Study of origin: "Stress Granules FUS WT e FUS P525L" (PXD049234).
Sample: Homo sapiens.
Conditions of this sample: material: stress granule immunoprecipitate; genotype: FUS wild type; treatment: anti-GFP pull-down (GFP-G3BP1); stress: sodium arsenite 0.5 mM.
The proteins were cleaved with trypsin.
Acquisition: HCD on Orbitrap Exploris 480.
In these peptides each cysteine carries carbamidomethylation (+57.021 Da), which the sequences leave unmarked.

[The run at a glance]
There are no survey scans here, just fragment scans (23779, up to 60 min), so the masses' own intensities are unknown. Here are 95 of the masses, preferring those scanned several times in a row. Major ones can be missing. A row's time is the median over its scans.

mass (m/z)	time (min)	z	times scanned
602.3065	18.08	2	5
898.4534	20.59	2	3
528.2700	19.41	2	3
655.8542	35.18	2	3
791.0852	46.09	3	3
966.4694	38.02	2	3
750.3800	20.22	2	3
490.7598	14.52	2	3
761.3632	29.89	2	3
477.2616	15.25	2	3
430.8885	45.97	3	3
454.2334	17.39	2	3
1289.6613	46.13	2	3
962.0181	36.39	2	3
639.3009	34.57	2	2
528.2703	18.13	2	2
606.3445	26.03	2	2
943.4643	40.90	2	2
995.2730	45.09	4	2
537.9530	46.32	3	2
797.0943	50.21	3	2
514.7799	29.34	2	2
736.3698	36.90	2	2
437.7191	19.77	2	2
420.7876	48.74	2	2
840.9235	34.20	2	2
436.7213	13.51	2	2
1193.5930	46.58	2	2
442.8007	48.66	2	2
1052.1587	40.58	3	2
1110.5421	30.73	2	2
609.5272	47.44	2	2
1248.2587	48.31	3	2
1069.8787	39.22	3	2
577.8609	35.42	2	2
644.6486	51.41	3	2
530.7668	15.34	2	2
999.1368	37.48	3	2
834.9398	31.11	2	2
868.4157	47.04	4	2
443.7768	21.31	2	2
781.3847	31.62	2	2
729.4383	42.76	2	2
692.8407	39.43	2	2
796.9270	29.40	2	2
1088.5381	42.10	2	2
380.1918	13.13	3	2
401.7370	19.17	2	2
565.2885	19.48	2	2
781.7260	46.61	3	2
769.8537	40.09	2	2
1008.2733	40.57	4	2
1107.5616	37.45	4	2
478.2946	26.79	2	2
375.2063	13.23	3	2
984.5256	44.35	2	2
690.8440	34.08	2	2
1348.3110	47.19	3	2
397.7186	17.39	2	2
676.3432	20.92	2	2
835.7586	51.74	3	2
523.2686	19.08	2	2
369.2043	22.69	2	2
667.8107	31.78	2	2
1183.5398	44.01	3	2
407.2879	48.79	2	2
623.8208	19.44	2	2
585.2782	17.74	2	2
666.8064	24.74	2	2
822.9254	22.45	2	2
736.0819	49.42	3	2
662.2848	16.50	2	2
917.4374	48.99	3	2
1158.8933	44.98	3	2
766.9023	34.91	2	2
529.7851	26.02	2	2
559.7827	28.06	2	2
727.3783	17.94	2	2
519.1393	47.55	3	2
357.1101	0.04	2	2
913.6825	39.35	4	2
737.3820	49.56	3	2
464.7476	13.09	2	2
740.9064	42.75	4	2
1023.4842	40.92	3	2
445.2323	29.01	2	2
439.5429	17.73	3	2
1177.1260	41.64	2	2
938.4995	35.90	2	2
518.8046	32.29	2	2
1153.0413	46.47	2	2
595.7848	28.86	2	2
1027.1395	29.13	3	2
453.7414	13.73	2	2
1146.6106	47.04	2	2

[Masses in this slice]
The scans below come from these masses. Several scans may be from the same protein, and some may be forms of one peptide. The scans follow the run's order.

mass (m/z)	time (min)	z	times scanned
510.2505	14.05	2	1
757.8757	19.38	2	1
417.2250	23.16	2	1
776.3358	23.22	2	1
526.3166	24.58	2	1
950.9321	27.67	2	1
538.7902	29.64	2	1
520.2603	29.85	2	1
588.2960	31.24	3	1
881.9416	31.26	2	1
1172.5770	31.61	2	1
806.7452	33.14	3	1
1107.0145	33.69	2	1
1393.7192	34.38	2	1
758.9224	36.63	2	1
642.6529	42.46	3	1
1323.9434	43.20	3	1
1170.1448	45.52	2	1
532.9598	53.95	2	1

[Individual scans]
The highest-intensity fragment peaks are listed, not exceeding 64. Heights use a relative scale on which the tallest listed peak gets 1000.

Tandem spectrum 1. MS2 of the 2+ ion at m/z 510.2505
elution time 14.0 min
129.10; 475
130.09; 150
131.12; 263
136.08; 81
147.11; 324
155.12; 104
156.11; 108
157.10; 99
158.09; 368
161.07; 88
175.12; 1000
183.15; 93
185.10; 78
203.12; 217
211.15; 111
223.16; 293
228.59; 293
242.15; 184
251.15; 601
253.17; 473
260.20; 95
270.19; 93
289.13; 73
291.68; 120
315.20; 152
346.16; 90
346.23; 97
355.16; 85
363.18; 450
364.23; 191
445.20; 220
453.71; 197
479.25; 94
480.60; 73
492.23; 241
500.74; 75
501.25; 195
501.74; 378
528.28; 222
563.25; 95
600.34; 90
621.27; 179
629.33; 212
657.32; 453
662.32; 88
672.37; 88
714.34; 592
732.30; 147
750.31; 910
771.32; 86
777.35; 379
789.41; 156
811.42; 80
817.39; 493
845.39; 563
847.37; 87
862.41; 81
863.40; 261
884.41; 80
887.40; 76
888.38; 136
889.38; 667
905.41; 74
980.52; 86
Matches:
- IREEEGMR, 0.99
Protein: Coiled-coil domain-containing protein 77 (CCDC77, Q9BR77)
Annotation: 158.09 = y1-NH3; 175.12 = y1; 253.17 = b2-NH3; 270.19 = b2; 289.13 = y2-NH3; 346.16 = y3-NH3; 363.18 = y3; 445.20 = y7-NH3++; 453.71 = y7++; 492.23 = y4; 501.25 = parent-H2O++; 501.74 = parent-NH3++; 528.28 = b4; 621.27 = y5; 629.33 = a5; 657.32 = b5; 714.34 = b6; 732.30 = y6-H2O; 750.31 = y6; 817.39 = a7; 845.39 = b7; 889.38 = y7-NH3

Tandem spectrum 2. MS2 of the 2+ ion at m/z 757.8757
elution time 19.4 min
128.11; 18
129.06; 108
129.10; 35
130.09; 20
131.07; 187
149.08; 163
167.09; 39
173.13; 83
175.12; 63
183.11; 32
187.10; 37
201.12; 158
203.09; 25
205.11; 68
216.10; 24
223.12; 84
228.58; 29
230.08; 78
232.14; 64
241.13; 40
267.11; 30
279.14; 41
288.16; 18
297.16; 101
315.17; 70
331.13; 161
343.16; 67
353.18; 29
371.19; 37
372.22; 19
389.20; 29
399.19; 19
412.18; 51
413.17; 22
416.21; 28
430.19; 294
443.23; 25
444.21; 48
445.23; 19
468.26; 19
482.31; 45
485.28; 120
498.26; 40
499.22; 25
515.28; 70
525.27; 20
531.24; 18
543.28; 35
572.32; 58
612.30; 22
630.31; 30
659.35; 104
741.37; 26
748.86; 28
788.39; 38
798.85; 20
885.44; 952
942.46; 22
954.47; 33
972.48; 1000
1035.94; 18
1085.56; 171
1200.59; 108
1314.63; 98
Matches:
- VTNDISPESSPGVGR, 0.99
Protein: Pericentriolar material 1 protein (PCM1, Q15154)
Annotation: 173.13 = a2; 175.12 = y1; 183.11 = b2-H2O; 201.12 = b2; 216.10 = internal TN; 230.08 = internal ND; 232.14 = y2; 297.16 = b3-H2O; 315.17 = b3; 331.13 = internal TND; 343.16 = internal NDI; 412.18 = b4-H2O; 413.17 = b4-NH3; 430.19 = b4; 443.23 = y9++; 444.21 = internal TNDI; 468.26 = y5-NH3; 485.28 = y5; 515.28 = a5; 525.27 = b5-H2O; 543.28 = b5; 572.32 = y6; 612.30 = b6-H2O; 630.31 = b6; 659.35 = y7; 788.39 = y8; 885.44 = y9; 954.47 = y10-H2O; 972.48 = y10; 1085.56 = y11; 1200.59 = y12; 1314.63 = y13

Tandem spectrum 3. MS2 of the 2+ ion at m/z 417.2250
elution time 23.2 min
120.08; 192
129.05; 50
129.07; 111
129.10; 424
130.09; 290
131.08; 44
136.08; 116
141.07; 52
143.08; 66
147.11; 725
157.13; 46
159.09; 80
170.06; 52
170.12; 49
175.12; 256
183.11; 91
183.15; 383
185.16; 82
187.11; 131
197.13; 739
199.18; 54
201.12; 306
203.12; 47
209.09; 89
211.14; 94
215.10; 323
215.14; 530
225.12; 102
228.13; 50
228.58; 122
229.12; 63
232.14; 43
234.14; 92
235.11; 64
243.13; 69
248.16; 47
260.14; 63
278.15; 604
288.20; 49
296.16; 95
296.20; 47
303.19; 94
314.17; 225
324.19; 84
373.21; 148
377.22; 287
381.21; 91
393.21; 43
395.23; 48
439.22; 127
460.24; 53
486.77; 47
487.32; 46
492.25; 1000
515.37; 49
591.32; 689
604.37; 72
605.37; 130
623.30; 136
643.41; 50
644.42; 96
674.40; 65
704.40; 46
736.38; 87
Matches:
- ELVDVMK, 0.99
Protein: Inositol 1,4,5-trisphosphate-gated calcium channel ITPR2 (ITPR2, Q14571)
Annotation: 129.10 = y1-H2O; 130.09 = y1-NH3; 147.11 = y1; 187.11 = internal VD-CO; 215.10 = internal VD; 215.14 = a2; 225.12 = b2-H2O; 243.13 = b2; 260.14 = y2-H2O; 278.15 = y2; 296.16 = y5++; 314.17 = internal VDV; 324.19 = b3-H2O; 377.22 = y3; 439.22 = b4-H2O; 492.25 = y4; 591.32 = y5; 704.40 = y6

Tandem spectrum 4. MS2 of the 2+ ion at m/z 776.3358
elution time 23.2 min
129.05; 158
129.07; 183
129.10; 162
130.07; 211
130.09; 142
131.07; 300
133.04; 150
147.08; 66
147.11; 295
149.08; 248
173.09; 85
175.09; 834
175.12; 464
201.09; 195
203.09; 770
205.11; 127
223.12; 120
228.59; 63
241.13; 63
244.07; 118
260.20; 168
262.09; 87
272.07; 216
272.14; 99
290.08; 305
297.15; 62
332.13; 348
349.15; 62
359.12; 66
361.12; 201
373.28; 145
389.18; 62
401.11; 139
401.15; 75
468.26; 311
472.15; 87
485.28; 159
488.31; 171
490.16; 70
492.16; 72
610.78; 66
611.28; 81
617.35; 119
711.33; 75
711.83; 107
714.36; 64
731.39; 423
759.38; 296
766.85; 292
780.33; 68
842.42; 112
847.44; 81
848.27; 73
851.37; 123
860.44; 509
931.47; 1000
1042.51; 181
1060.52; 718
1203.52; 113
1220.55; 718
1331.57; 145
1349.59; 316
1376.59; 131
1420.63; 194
Matches:
- MAECEAENEDLLK, 0.99
Protein: Coiled-coil domain-containing protein 77 (CCDC77, Q9BR77)
Annotation: 129.10 = y1-H2O; 130.09 = y1-NH3; 133.04 = imm C(cam); 147.11 = y1; 173.09 = internal AE-CO; 175.09 = a2; 201.09 = internal AE; 203.09 = b2; 260.20 = y2; 262.09 = internal EC-CO; 272.07 = internal EC-H2O; 290.08 = internal EC; 332.13 = b3; 359.12 = internal NED; 361.12 = internal AEC; 373.28 = y3; 488.31 = y4; 490.16 = internal AECE; 492.16 = b4; 610.78 = y10++; 611.28 = y10++ isotope; 617.35 = y5; 714.36 = y6-NH3; 731.39 = y6; 842.42 = y7-H2O; 860.44 = y7; 931.47 = y8; 1042.51 = y9-H2O; 1060.52 = y9; 1203.52 = y10-NH3; 1220.55 = y10; 1331.57 = y11-H2O; 1349.59 = y11; 1420.63 = y12

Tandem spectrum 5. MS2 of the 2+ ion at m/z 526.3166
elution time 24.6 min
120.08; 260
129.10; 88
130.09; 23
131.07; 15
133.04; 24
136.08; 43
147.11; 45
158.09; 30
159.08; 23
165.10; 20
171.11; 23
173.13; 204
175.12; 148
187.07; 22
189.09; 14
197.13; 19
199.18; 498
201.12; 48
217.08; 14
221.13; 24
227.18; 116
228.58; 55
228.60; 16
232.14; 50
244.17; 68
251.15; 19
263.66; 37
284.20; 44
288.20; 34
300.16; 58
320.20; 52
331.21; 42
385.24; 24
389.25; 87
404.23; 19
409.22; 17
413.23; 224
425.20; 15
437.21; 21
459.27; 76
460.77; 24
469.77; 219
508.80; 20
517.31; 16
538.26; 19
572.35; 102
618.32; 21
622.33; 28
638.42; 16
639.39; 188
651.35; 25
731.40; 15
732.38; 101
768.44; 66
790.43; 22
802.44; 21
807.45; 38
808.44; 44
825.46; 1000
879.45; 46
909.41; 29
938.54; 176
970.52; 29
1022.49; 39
Matches:
- LLGELHTLR, 0.99
Protein: Pericentriolar material 1 protein (PCM1, Q15154)
Annotation: 158.09 = y1-NH3; 159.08 = internal GE-CO; 171.11 = internal LG; 175.12 = y1; 187.07 = internal GE; 199.18 = a2; 227.18 = b2; 251.15 = internal LH; 263.66 = y4++; 284.20 = b3; 288.20 = y2; 300.16 = internal LGE; 320.20 = y5++; 389.25 = y3; 404.23 = y7-H2O++; 437.21 = internal GELH; 460.77 = y8-H2O++; 469.77 = y8++; 517.31 = parent-H2O++; 639.39 = y5; 768.44 = y6; 807.45 = y7-H2O; 808.44 = y7-NH3; 825.46 = y7; 938.54 = y8

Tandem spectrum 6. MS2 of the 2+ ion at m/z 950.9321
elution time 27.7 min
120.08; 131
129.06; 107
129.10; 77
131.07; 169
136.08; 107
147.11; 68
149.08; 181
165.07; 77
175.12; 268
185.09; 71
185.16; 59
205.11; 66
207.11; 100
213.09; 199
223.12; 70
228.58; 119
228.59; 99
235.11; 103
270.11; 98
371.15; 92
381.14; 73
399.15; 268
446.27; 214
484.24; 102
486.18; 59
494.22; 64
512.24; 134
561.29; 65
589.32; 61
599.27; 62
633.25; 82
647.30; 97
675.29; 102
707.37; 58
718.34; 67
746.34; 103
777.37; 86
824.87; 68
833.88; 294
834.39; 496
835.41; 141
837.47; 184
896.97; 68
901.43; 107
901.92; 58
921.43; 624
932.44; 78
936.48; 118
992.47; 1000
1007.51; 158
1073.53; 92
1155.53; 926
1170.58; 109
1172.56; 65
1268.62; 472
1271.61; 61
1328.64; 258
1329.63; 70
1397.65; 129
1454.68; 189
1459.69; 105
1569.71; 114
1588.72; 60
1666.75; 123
Matches:
- FSPDGELYASGSEDGTLR, 0.99
Protein: Serine-threonine kinase receptor-associated protein (STRAP, Q9Y3F4)
Annotation: 120.08 = imm F; 136.08 = imm Y; 175.12 = y1; 185.09 = internal SP; 207.11 = a2; 213.09 = internal PD; 235.11 = b2; 270.11 = internal PDG; 399.15 = internal PDGE; 446.27 = y4; 512.24 = internal PDGEL; 561.29 = y5; 633.25 = b6; 718.34 = a7; 746.34 = b7; 777.37 = y7; 824.87 = y16-H2O++; 833.88 = y16++; 834.39 = y8; 921.43 = y9; 992.47 = y10; 1155.53 = y11; 1268.62 = y12; 1397.65 = y13; 1454.68 = y14; 1569.71 = y15; 1666.75 = y16

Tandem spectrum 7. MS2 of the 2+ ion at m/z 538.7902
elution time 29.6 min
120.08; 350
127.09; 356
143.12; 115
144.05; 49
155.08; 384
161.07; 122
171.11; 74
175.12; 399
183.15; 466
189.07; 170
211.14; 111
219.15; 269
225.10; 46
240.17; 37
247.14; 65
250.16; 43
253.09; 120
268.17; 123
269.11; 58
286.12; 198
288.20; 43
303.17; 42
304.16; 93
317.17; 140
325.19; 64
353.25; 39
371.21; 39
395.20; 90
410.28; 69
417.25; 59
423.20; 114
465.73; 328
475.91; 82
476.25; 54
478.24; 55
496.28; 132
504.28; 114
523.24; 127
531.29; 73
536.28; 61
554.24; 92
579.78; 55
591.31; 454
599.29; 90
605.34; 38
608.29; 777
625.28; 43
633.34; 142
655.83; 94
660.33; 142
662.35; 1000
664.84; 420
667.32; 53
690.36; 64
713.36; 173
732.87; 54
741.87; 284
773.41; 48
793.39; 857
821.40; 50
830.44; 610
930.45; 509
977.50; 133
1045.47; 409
Matches:
- VFGLENELR, 0.99
Protein: Coiled-coil domain-containing protein 77 (CCDC77, Q9BR77)
Annotation: 120.08 = imm F; 175.12 = y1; 219.15 = a2; 247.14 = b2; 288.20 = y2; 304.16 = b3; 417.25 = b4; 531.29 = y4; 660.33 = b6; 773.41 = y6; 830.44 = y7; 977.50 = y8
Looks chimeric with: MGPLGLDHMASSIER/3 at m/z 538.60, with 189.07 = b2; 286.12 = b3; 504.28 = y4; 591.31 = y5; 662.35 = y6; 793.39 = y7; 821.40 = b8; 930.45 = y8; 1045.47 = y9

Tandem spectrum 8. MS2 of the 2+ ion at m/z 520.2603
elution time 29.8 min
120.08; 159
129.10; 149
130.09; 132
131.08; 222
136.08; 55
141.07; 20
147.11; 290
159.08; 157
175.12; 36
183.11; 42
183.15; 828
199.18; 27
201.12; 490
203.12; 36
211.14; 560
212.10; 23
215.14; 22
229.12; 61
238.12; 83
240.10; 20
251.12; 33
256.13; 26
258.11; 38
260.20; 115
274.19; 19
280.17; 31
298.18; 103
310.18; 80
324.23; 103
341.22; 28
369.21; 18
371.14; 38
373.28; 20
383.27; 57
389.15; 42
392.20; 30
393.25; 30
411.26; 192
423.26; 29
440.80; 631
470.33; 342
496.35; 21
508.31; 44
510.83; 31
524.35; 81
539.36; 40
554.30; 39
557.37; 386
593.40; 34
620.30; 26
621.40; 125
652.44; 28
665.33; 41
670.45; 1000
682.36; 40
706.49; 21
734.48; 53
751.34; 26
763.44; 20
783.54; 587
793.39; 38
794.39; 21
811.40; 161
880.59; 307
Matches:
- DLEQMLYK, 0.99
Protein: Coiled-coil domain-containing protein 77 (CCDC77, Q9BR77)
Annotation: 129.10 = y1-H2O; 130.09 = y1-NH3; 136.08 = imm Y; 147.11 = y1; 201.12 = a2; 229.12 = b2; 310.18 = y2; 423.26 = y3; 554.30 = y4; 665.33 = y5-NH3; 682.36 = y5; 793.39 = y6-H2O; 811.40 = y6
Looks chimeric with: GTPLISPLIK/2 at m/z 519.83, with 159.08 = b2; 256.13 = b3; 260.20 = y2; 369.21 = b4; 373.28 = y3; 470.33 = y4; 557.37 = y5; 670.45 = y6; 783.54 = y7; 880.59 = y8

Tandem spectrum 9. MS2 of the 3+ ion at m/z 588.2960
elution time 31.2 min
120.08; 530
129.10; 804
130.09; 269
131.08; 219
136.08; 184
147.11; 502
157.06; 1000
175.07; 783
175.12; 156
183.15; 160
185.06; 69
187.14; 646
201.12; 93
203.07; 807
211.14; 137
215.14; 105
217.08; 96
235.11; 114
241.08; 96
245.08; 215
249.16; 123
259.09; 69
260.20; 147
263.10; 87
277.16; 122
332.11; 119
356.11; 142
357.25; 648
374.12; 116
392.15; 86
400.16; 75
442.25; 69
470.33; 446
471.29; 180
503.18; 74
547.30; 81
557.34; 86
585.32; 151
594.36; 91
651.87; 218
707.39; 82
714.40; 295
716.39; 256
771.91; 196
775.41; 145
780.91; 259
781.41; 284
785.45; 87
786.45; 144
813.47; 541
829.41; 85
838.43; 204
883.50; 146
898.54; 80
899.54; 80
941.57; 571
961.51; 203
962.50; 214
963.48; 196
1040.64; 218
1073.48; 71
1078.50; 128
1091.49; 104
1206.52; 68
Matches:
- SDEEDFVKVEDLPLK, 0.99
Protein: Pericentriolar material 1 protein (PCM1, Q15154)
Annotation: 120.08 = imm F; 129.10 = y1-H2O; 130.09 = y1-NH3; 147.11 = y1; 175.07 = a2; 183.15 = internal LP-CO; 185.06 = b2-H2O; 203.07 = b2; 211.14 = internal LP; 217.08 = internal DE-CO; 235.11 = internal DF-CO; 241.08 = internal EE-H2O; 245.08 = internal DE; 259.09 = internal EE; 260.20 = y2; 263.10 = internal DF; 332.11 = b3; 356.11 = internal DEE-H2O; 357.25 = y3; 374.12 = internal DEE; 392.15 = internal EDF; 470.33 = y4; 471.29 = y8++; 594.36 = y10++; 651.87 = y11++; 707.39 = y12-H2O++; 714.40 = y6; 716.39 = y12++; 771.91 = y13-H2O++; 780.91 = y13++; 781.41 = y13++ isotope; 813.47 = y7; 829.41 = y14-H2O++; 838.43 = y14++; 941.57 = y8; 1040.64 = y9

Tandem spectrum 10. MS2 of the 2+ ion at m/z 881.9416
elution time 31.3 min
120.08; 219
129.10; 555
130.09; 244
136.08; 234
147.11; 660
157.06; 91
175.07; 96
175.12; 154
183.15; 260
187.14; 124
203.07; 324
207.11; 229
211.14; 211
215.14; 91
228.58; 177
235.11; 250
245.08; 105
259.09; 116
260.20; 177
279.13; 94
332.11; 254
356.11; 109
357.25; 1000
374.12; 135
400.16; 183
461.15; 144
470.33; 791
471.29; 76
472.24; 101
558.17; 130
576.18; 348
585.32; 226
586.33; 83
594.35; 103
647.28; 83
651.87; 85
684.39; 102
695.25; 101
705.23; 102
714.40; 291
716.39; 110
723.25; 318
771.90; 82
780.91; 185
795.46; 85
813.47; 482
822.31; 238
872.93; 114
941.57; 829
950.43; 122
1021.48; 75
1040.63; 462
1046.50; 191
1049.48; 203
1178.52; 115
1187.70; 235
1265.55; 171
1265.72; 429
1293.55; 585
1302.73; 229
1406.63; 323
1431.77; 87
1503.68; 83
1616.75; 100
The same neutral mass as scan 9, at another charge and at about the same time. Recurring here: that scan's y7, y8, y8++, y9, y10++, y11++, y12++ and y13++.
Matches:
- SDEEDFVKVEDLPLK, 0.99
Protein: Pericentriolar material 1 protein (PCM1, Q15154)
Annotation: 120.08 = imm F; 129.10 = y1-H2O; 130.09 = y1-NH3; 147.11 = y1; 175.07 = a2; 183.15 = internal LP-CO; 203.07 = b2; 211.14 = internal LP; 245.08 = internal DE; 259.09 = internal EE; 260.20 = y2; 332.11 = b3; 356.11 = internal DEE-H2O; 357.25 = y3; 374.12 = internal DEE; 461.15 = b4; 470.33 = y4; 471.29 = y8++; 472.24 = internal KVED; 558.17 = b5-H2O; 576.18 = b5; 594.35 = y10++; 647.28 = b11++; 651.87 = y11++; 695.25 = a6; 705.23 = b6-H2O; 714.40 = y6; 716.39 = y12++; 723.25 = b6; 771.90 = y13-H2O++; 780.91 = y13++; 795.46 = y7-H2O; 813.47 = y7; 822.31 = b7; 872.93 = parent-H2O++; 941.57 = y8; 1021.48 = a9; 1040.63 = y9; 1049.48 = b9; 1178.52 = b10; 1187.70 = y10; 1265.55 = a11; 1293.55 = b11; 1302.73 = y11; 1406.63 = b12; 1431.77 = y12; 1503.68 = b13

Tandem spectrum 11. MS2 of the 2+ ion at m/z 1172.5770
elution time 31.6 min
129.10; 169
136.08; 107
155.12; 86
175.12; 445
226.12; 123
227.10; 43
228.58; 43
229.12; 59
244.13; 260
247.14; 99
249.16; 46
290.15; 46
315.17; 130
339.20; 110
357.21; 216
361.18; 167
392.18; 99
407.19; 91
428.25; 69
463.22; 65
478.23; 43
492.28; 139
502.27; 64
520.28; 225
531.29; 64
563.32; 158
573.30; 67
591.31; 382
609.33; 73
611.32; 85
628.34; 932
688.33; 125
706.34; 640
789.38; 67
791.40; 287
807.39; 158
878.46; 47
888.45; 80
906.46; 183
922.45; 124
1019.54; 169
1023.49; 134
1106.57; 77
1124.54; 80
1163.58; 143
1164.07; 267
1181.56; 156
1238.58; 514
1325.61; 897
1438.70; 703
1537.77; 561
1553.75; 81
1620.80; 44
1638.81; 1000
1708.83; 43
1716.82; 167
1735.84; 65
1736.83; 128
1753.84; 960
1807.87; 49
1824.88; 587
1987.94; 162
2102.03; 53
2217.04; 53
Matches: no reliable match

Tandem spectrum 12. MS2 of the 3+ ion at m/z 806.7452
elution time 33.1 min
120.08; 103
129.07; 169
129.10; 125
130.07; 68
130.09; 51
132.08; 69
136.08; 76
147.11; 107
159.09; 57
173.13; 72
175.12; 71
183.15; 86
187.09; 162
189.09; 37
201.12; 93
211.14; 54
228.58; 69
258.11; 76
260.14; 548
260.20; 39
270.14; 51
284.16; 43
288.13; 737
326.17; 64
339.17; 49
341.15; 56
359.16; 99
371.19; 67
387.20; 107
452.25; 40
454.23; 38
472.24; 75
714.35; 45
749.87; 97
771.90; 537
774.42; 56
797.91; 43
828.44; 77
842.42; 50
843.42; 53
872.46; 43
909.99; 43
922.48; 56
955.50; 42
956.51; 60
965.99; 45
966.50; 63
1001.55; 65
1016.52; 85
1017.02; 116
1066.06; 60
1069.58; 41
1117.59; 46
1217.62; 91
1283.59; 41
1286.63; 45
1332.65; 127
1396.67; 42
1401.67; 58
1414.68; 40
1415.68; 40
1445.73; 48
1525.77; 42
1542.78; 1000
Matches:
- TWVTSTSIPIDTDEERPVMLK, 0.99
Protein: Inositol 1,4,5-trisphosphate-gated calcium channel ITPR2 (ITPR2, Q14571)
Annotation: 129.10 = y1-H2O; 130.09 = y1-NH3; 147.11 = y1; 159.09 = imm W; 173.13 = internal VT-CO; 183.15 = internal IP-CO; 189.09 = internal TS; 201.12 = internal VT; 211.14 = internal IP; 260.14 = a2; 260.20 = y2; 288.13 = b2; 326.17 = internal PID; 387.20 = b3; 771.90 = y13++; 828.44 = y14++; 922.48 = y16++; 955.50 = b9-H2O; 965.99 = y17++; 966.50 = y17++ isotope; 1001.55 = y8; 1016.52 = y18++; 1017.02 = y18++ isotope; 1066.06 = y19++; 1217.62 = y10; 1332.65 = y11; 1445.73 = y12; 1525.77 = y13-NH3; 1542.78 = y13

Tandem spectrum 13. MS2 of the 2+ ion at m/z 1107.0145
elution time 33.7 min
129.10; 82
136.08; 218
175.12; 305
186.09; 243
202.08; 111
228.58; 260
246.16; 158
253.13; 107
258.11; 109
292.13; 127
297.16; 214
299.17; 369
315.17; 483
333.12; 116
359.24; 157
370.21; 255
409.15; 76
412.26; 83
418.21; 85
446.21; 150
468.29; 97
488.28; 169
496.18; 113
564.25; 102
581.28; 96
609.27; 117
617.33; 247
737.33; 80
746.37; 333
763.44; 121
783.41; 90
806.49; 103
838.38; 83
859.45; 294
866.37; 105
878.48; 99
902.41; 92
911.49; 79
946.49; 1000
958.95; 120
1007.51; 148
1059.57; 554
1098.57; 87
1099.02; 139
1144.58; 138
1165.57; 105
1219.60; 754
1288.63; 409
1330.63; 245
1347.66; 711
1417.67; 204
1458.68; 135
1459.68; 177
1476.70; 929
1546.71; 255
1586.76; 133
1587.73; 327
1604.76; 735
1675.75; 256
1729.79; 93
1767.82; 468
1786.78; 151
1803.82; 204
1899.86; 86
Matches:
- LSNMYQEQCISLEEELAR, 0.99
Protein: Coiled-coil domain-containing protein 77 (CCDC77, Q9BR77)
Annotation: 136.08 = imm Y; 175.12 = y1; 202.08 = internal SN; 246.16 = y2; 258.11 = internal QE; 292.13 = internal YQ; 297.16 = b3-H2O; 315.17 = b3; 333.12 = internal SNM; 359.24 = y3; 409.15 = internal NMY; 418.21 = a4; 446.21 = b4; 488.28 = y4; 496.18 = internal SNMY; 581.28 = a5; 609.27 = b5; 617.33 = y5; 737.33 = b6; 746.37 = y6; 838.38 = a7; 859.45 = y7; 866.37 = b7; 946.49 = y8; 1059.57 = y9; 1219.60 = y10; 1330.63 = y11-NH3; 1347.66 = y11; 1458.68 = y12-H2O; 1459.68 = y12-NH3; 1476.70 = y12; 1586.76 = y13-H2O; 1587.73 = y13-NH3; 1604.76 = y13; 1767.82 = y14

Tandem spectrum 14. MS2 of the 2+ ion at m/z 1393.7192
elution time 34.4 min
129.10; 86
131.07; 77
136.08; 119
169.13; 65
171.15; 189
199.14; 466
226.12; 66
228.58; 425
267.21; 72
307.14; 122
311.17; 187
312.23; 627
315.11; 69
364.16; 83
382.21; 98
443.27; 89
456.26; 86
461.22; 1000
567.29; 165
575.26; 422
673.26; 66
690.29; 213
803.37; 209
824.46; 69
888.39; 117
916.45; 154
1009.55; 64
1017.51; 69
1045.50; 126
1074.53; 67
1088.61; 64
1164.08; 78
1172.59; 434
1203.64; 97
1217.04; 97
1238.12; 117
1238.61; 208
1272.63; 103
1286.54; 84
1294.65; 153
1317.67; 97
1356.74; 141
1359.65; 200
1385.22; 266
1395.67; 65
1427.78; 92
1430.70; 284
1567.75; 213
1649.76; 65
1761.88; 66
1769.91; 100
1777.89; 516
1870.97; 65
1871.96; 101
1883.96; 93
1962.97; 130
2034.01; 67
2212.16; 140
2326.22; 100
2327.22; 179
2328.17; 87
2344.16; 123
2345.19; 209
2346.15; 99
Matches:
- VVLMPVNAGQPLHASNIELLDNPGCK, 0.99
Protein: Inositol 1,4,5-trisphosphate-gated calcium channel ITPR2 (ITPR2, Q14571)
Annotation: 129.10 = y1-H2O; 171.15 = a2; 199.14 = b2; 226.12 = internal QP; 307.14 = y2; 311.17 = internal PVN; 312.23 = b3; 315.11 = internal PGC; 364.16 = y3; 382.21 = internal PVNA; 443.27 = b4; 461.22 = y4; 575.26 = y5; 673.26 = y6-NH3; 690.29 = y6; 803.37 = y7; 824.46 = b8; 916.45 = y8; 1009.55 = b10; 1017.51 = y19++; 1045.50 = y9; 1074.53 = y20++; 1164.08 = y22-NH3++; 1172.59 = y22++; 1203.64 = b23-NH3++; 1238.12 = y23++; 1238.61 = y23++ isotope; 1272.63 = y11; 1294.65 = y24++; 1356.74 = b13; 1359.65 = y12; 1385.22 = parent-NH3++; 1427.78 = b14; 1430.70 = y13; 1567.75 = y14; 1777.89 = y16; 1870.97 = b18; 1962.97 = y18; 2034.01 = y19; 2212.16 = b21; 2326.22 = b22; 2327.22 = b22 isotope; 2344.16 = y22

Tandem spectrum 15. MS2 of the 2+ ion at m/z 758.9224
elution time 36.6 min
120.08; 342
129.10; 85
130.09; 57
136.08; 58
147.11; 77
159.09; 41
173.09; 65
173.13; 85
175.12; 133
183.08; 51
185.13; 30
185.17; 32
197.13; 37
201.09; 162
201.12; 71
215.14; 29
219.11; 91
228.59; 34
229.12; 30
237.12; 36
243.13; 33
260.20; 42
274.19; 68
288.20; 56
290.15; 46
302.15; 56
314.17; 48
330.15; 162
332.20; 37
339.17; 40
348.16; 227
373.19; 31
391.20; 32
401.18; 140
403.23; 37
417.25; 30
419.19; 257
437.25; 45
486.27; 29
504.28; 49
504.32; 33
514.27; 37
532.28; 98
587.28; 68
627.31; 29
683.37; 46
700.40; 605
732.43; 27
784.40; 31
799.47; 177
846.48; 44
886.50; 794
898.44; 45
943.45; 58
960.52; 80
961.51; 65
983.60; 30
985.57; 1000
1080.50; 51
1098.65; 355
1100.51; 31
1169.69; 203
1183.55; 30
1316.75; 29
Matches:
- EAFAIVSVPVSEIR, 0.80
- EAFAIVSVPLSEVR, 0.10
More than one peptide fits the precursor and some of the fragments.
Annotation, taking the likeliest candidate: 120.08 = imm F; 173.09 = a2; 175.12 = y1; 183.08 = b2-H2O; 185.13 = internal AI; 197.13 = internal VP; 201.09 = b2; 215.14 = internal EI-CO; 219.11 = internal AF; 243.13 = internal EI; 288.20 = y2; 290.15 = internal AFA; 330.15 = b3-H2O; 332.20 = internal FAI; 348.16 = b3; 391.20 = a4; 401.18 = b4-H2O; 403.23 = internal AFAI; 417.25 = y3; 419.19 = b4; 486.27 = y4-H2O; 504.28 = y4; 514.27 = b5-H2O; 532.28 = b5; 683.37 = y6-NH3; 700.40 = y6; 799.47 = y7; 886.50 = y8; 985.57 = y9; 1098.65 = y10; 1169.69 = y11; 1316.75 = y12

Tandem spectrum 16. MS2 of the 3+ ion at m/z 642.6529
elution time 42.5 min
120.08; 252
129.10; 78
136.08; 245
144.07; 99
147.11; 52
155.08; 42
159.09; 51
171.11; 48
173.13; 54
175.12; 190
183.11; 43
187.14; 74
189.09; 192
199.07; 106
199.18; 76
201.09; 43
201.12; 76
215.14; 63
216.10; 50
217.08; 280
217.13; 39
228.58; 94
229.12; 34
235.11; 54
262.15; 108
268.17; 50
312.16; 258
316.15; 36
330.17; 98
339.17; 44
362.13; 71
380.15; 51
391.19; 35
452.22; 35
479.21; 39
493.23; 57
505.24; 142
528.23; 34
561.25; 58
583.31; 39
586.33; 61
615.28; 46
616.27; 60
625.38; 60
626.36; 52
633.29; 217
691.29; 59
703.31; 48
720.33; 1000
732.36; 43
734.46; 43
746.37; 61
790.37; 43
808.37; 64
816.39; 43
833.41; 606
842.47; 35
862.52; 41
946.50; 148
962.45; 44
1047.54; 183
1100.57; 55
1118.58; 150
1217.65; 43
Matches:
- DTIYSEVATLISQNESR, 0.99
Protein: Pericentriolar material 1 protein (PCM1, Q15154)
Annotation: 136.08 = imm Y; 171.11 = internal VA; 173.13 = internal IS-CO; 175.12 = y1; 183.11 = internal IS-H2O; 187.14 = internal TI-CO; 189.09 = a2; 199.07 = b2-H2O; 201.12 = internal IS; 215.14 = internal TI; 216.10 = internal SQ; 217.08 = b2; 229.12 = internal EV; 262.15 = y2; 312.16 = b3-H2O; 316.15 = internal SEV; 330.17 = b3; 362.13 = internal YSE-H2O; 380.15 = internal YSE; 391.19 = y3; 479.21 = internal YSEV; 493.23 = b4; 505.24 = y4; 615.28 = y5-H2O; 616.27 = y5-NH3; 633.29 = y5; 691.29 = b6-H2O; 703.31 = y6-NH3; 720.33 = y6; 790.37 = b7-H2O; 808.37 = b7; 816.39 = y7-NH3; 833.41 = y7; 946.50 = y8; 962.45 = b9-H2O; 1047.54 = y9; 1100.57 = y10-H2O; 1118.58 = y10; 1217.65 = y11

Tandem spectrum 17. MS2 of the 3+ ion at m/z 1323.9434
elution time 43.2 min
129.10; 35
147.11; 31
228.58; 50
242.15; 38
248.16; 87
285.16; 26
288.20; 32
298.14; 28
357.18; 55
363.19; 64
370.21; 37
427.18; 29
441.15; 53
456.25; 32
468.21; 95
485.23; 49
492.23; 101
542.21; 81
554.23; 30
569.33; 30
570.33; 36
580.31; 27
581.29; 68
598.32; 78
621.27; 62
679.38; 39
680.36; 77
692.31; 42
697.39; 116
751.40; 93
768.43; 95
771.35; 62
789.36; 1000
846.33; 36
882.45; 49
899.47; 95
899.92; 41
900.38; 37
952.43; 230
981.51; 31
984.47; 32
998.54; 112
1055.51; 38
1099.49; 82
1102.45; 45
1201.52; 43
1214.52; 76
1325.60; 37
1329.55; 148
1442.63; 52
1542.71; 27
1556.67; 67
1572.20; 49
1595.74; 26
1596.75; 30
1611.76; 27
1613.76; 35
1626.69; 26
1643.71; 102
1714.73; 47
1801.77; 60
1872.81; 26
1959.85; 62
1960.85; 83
Matches:
- QLQDLVAMVQDDDAAQGVISASASNLDDFYPAEEDTK, 0.99
Protein: Pericentriolar material 1 protein (PCM1, Q15154)
Annotation: 129.10 = y1-H2O; 147.11 = y1; 242.15 = b2; 248.16 = y2; 285.16 = internal QGV; 298.14 = internal PAE; 357.18 = internal LQD; 363.19 = y3; 370.21 = b3; 427.18 = internal PAEE; 456.25 = internal QDLV; 468.21 = b4-NH3; 485.23 = b4; 492.23 = y4; 542.21 = internal PAEED; 570.33 = a5; 580.31 = b5-H2O; 581.29 = b5-NH3; 598.32 = b5; 621.27 = y5; 679.38 = b6-H2O; 680.36 = b6-NH3; 692.31 = y6; 697.39 = b6; 751.40 = b7-NH3; 768.43 = b7; 771.35 = y7-H2O; 789.36 = y7; 899.47 = b8; 952.43 = y8; 981.51 = b9-NH3; 998.54 = b9; 1099.49 = y9; 1214.52 = y10; 1329.55 = y11; 1442.63 = y12; 1542.71 = b14; 1556.67 = y13; 1595.74 = b15-H2O; 1596.75 = b15-H2O isotope; 1626.69 = y14-NH3; 1643.71 = y14; 1714.73 = y15; 1801.77 = y16; 1872.81 = y17; 1959.85 = y18; 1960.85 = y18 isotope

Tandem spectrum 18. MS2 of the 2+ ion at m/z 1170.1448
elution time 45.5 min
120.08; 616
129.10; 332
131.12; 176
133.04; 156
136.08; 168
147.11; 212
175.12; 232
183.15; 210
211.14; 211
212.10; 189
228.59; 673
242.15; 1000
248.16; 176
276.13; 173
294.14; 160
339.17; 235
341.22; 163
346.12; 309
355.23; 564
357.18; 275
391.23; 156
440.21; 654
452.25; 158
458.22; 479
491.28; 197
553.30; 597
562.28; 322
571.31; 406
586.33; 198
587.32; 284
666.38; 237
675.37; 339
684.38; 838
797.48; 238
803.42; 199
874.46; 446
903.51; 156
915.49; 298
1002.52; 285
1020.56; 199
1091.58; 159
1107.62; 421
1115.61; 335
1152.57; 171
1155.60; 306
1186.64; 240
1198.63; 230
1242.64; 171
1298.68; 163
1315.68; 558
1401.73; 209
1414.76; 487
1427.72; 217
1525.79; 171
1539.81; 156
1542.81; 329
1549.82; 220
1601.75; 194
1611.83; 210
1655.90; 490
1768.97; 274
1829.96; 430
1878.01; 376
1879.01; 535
Matches:
- DIQTLILQVEALQAQLGEQTK, 0.99
Protein: Coiled-coil domain-containing protein 77 (CCDC77, Q9BR77)
Annotation: 129.10 = y1-H2O; 147.11 = y1; 242.15 = internal IQ; 248.16 = y2; 339.17 = b3-H2O; 341.22 = internal LQV; 355.23 = internal ILQ; 357.18 = b3; 440.21 = b4-H2O; 458.22 = b4; 553.30 = b5-H2O; 562.28 = y5; 571.31 = b5; 666.38 = b6-H2O; 675.37 = y6; 797.48 = b7; 803.42 = y7; 874.46 = y8; 1002.52 = y9; 1115.61 = y10; 1186.64 = y11; 1315.68 = y12; 1414.76 = y13; 1525.79 = y14-NH3; 1542.81 = y14; 1655.90 = y15; 1768.97 = y16

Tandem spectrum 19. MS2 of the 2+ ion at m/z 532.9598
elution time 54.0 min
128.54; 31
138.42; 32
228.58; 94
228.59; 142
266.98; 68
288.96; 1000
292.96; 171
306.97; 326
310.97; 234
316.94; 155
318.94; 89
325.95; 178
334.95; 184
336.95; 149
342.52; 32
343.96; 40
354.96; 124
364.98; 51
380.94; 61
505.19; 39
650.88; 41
Matches: no reliable match

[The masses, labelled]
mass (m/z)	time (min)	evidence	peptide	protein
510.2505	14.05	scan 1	IREEEGMR	CCDC77
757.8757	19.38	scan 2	VTNDISPESSPGVGR	PCM1
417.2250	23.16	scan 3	ELVDVMK	ITPR2
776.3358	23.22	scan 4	MAECEAENEDLLK	CCDC77
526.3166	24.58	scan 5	LLGELHTLR	PCM1
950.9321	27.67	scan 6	FSPDGELYASGSEDGTLR	STRAP
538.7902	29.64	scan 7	VFGLENELR	CCDC77
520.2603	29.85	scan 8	DLEQMLYK	CCDC77
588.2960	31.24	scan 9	SDEEDFVKVEDLPLK	PCM1
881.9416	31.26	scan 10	SDEEDFVKVEDLPLK	PCM1
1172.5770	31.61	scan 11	not assigned	-
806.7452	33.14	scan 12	TWVTSTSIPIDTDEERPVMLK	ITPR2
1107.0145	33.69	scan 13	LSNMYQEQCISLEEELAR	CCDC77
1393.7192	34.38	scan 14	VVLMPVNAGQPLHASNIELLDNPGCK	ITPR2
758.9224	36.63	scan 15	EAFAIVSVPVSEIR (uncertain)	-
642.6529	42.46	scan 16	DTIYSEVATLISQNESR	PCM1
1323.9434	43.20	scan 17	QLQDLVAMVQDDDAAQGVISASASNLDDFYPAEEDTK	PCM1
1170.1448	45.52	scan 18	DIQTLILQVEALQAQLGEQTK	CCDC77
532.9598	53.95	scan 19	not assigned	-

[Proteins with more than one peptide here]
- Scans 1, 4, 7, 8, 13 and 18: 6 peptides of Coiled-coil domain-containing protein 77 (CCDC77, Q9BR77). These scans cover residues 66-78, 217-237, 359-384, 433-440 and 478-486 of its 488 residues.
- Scans 2, 5, 9, 10, 16 and 17: 5 peptides of Pericentriolar material 1 protein (PCM1, Q15154). These scans cover residues 60-74, 413-421, 671-707, 1383-1399 and 1958-1972 of its 2024 residues.
- Scans 3, 12 and 14: 3 peptides of Inositol 1,4,5-trisphosphate-gated calcium channel ITPR2 (ITPR2, Q14571). These scans cover residues 182-207, 396-416 and 2072-2078 of its 2701 residues.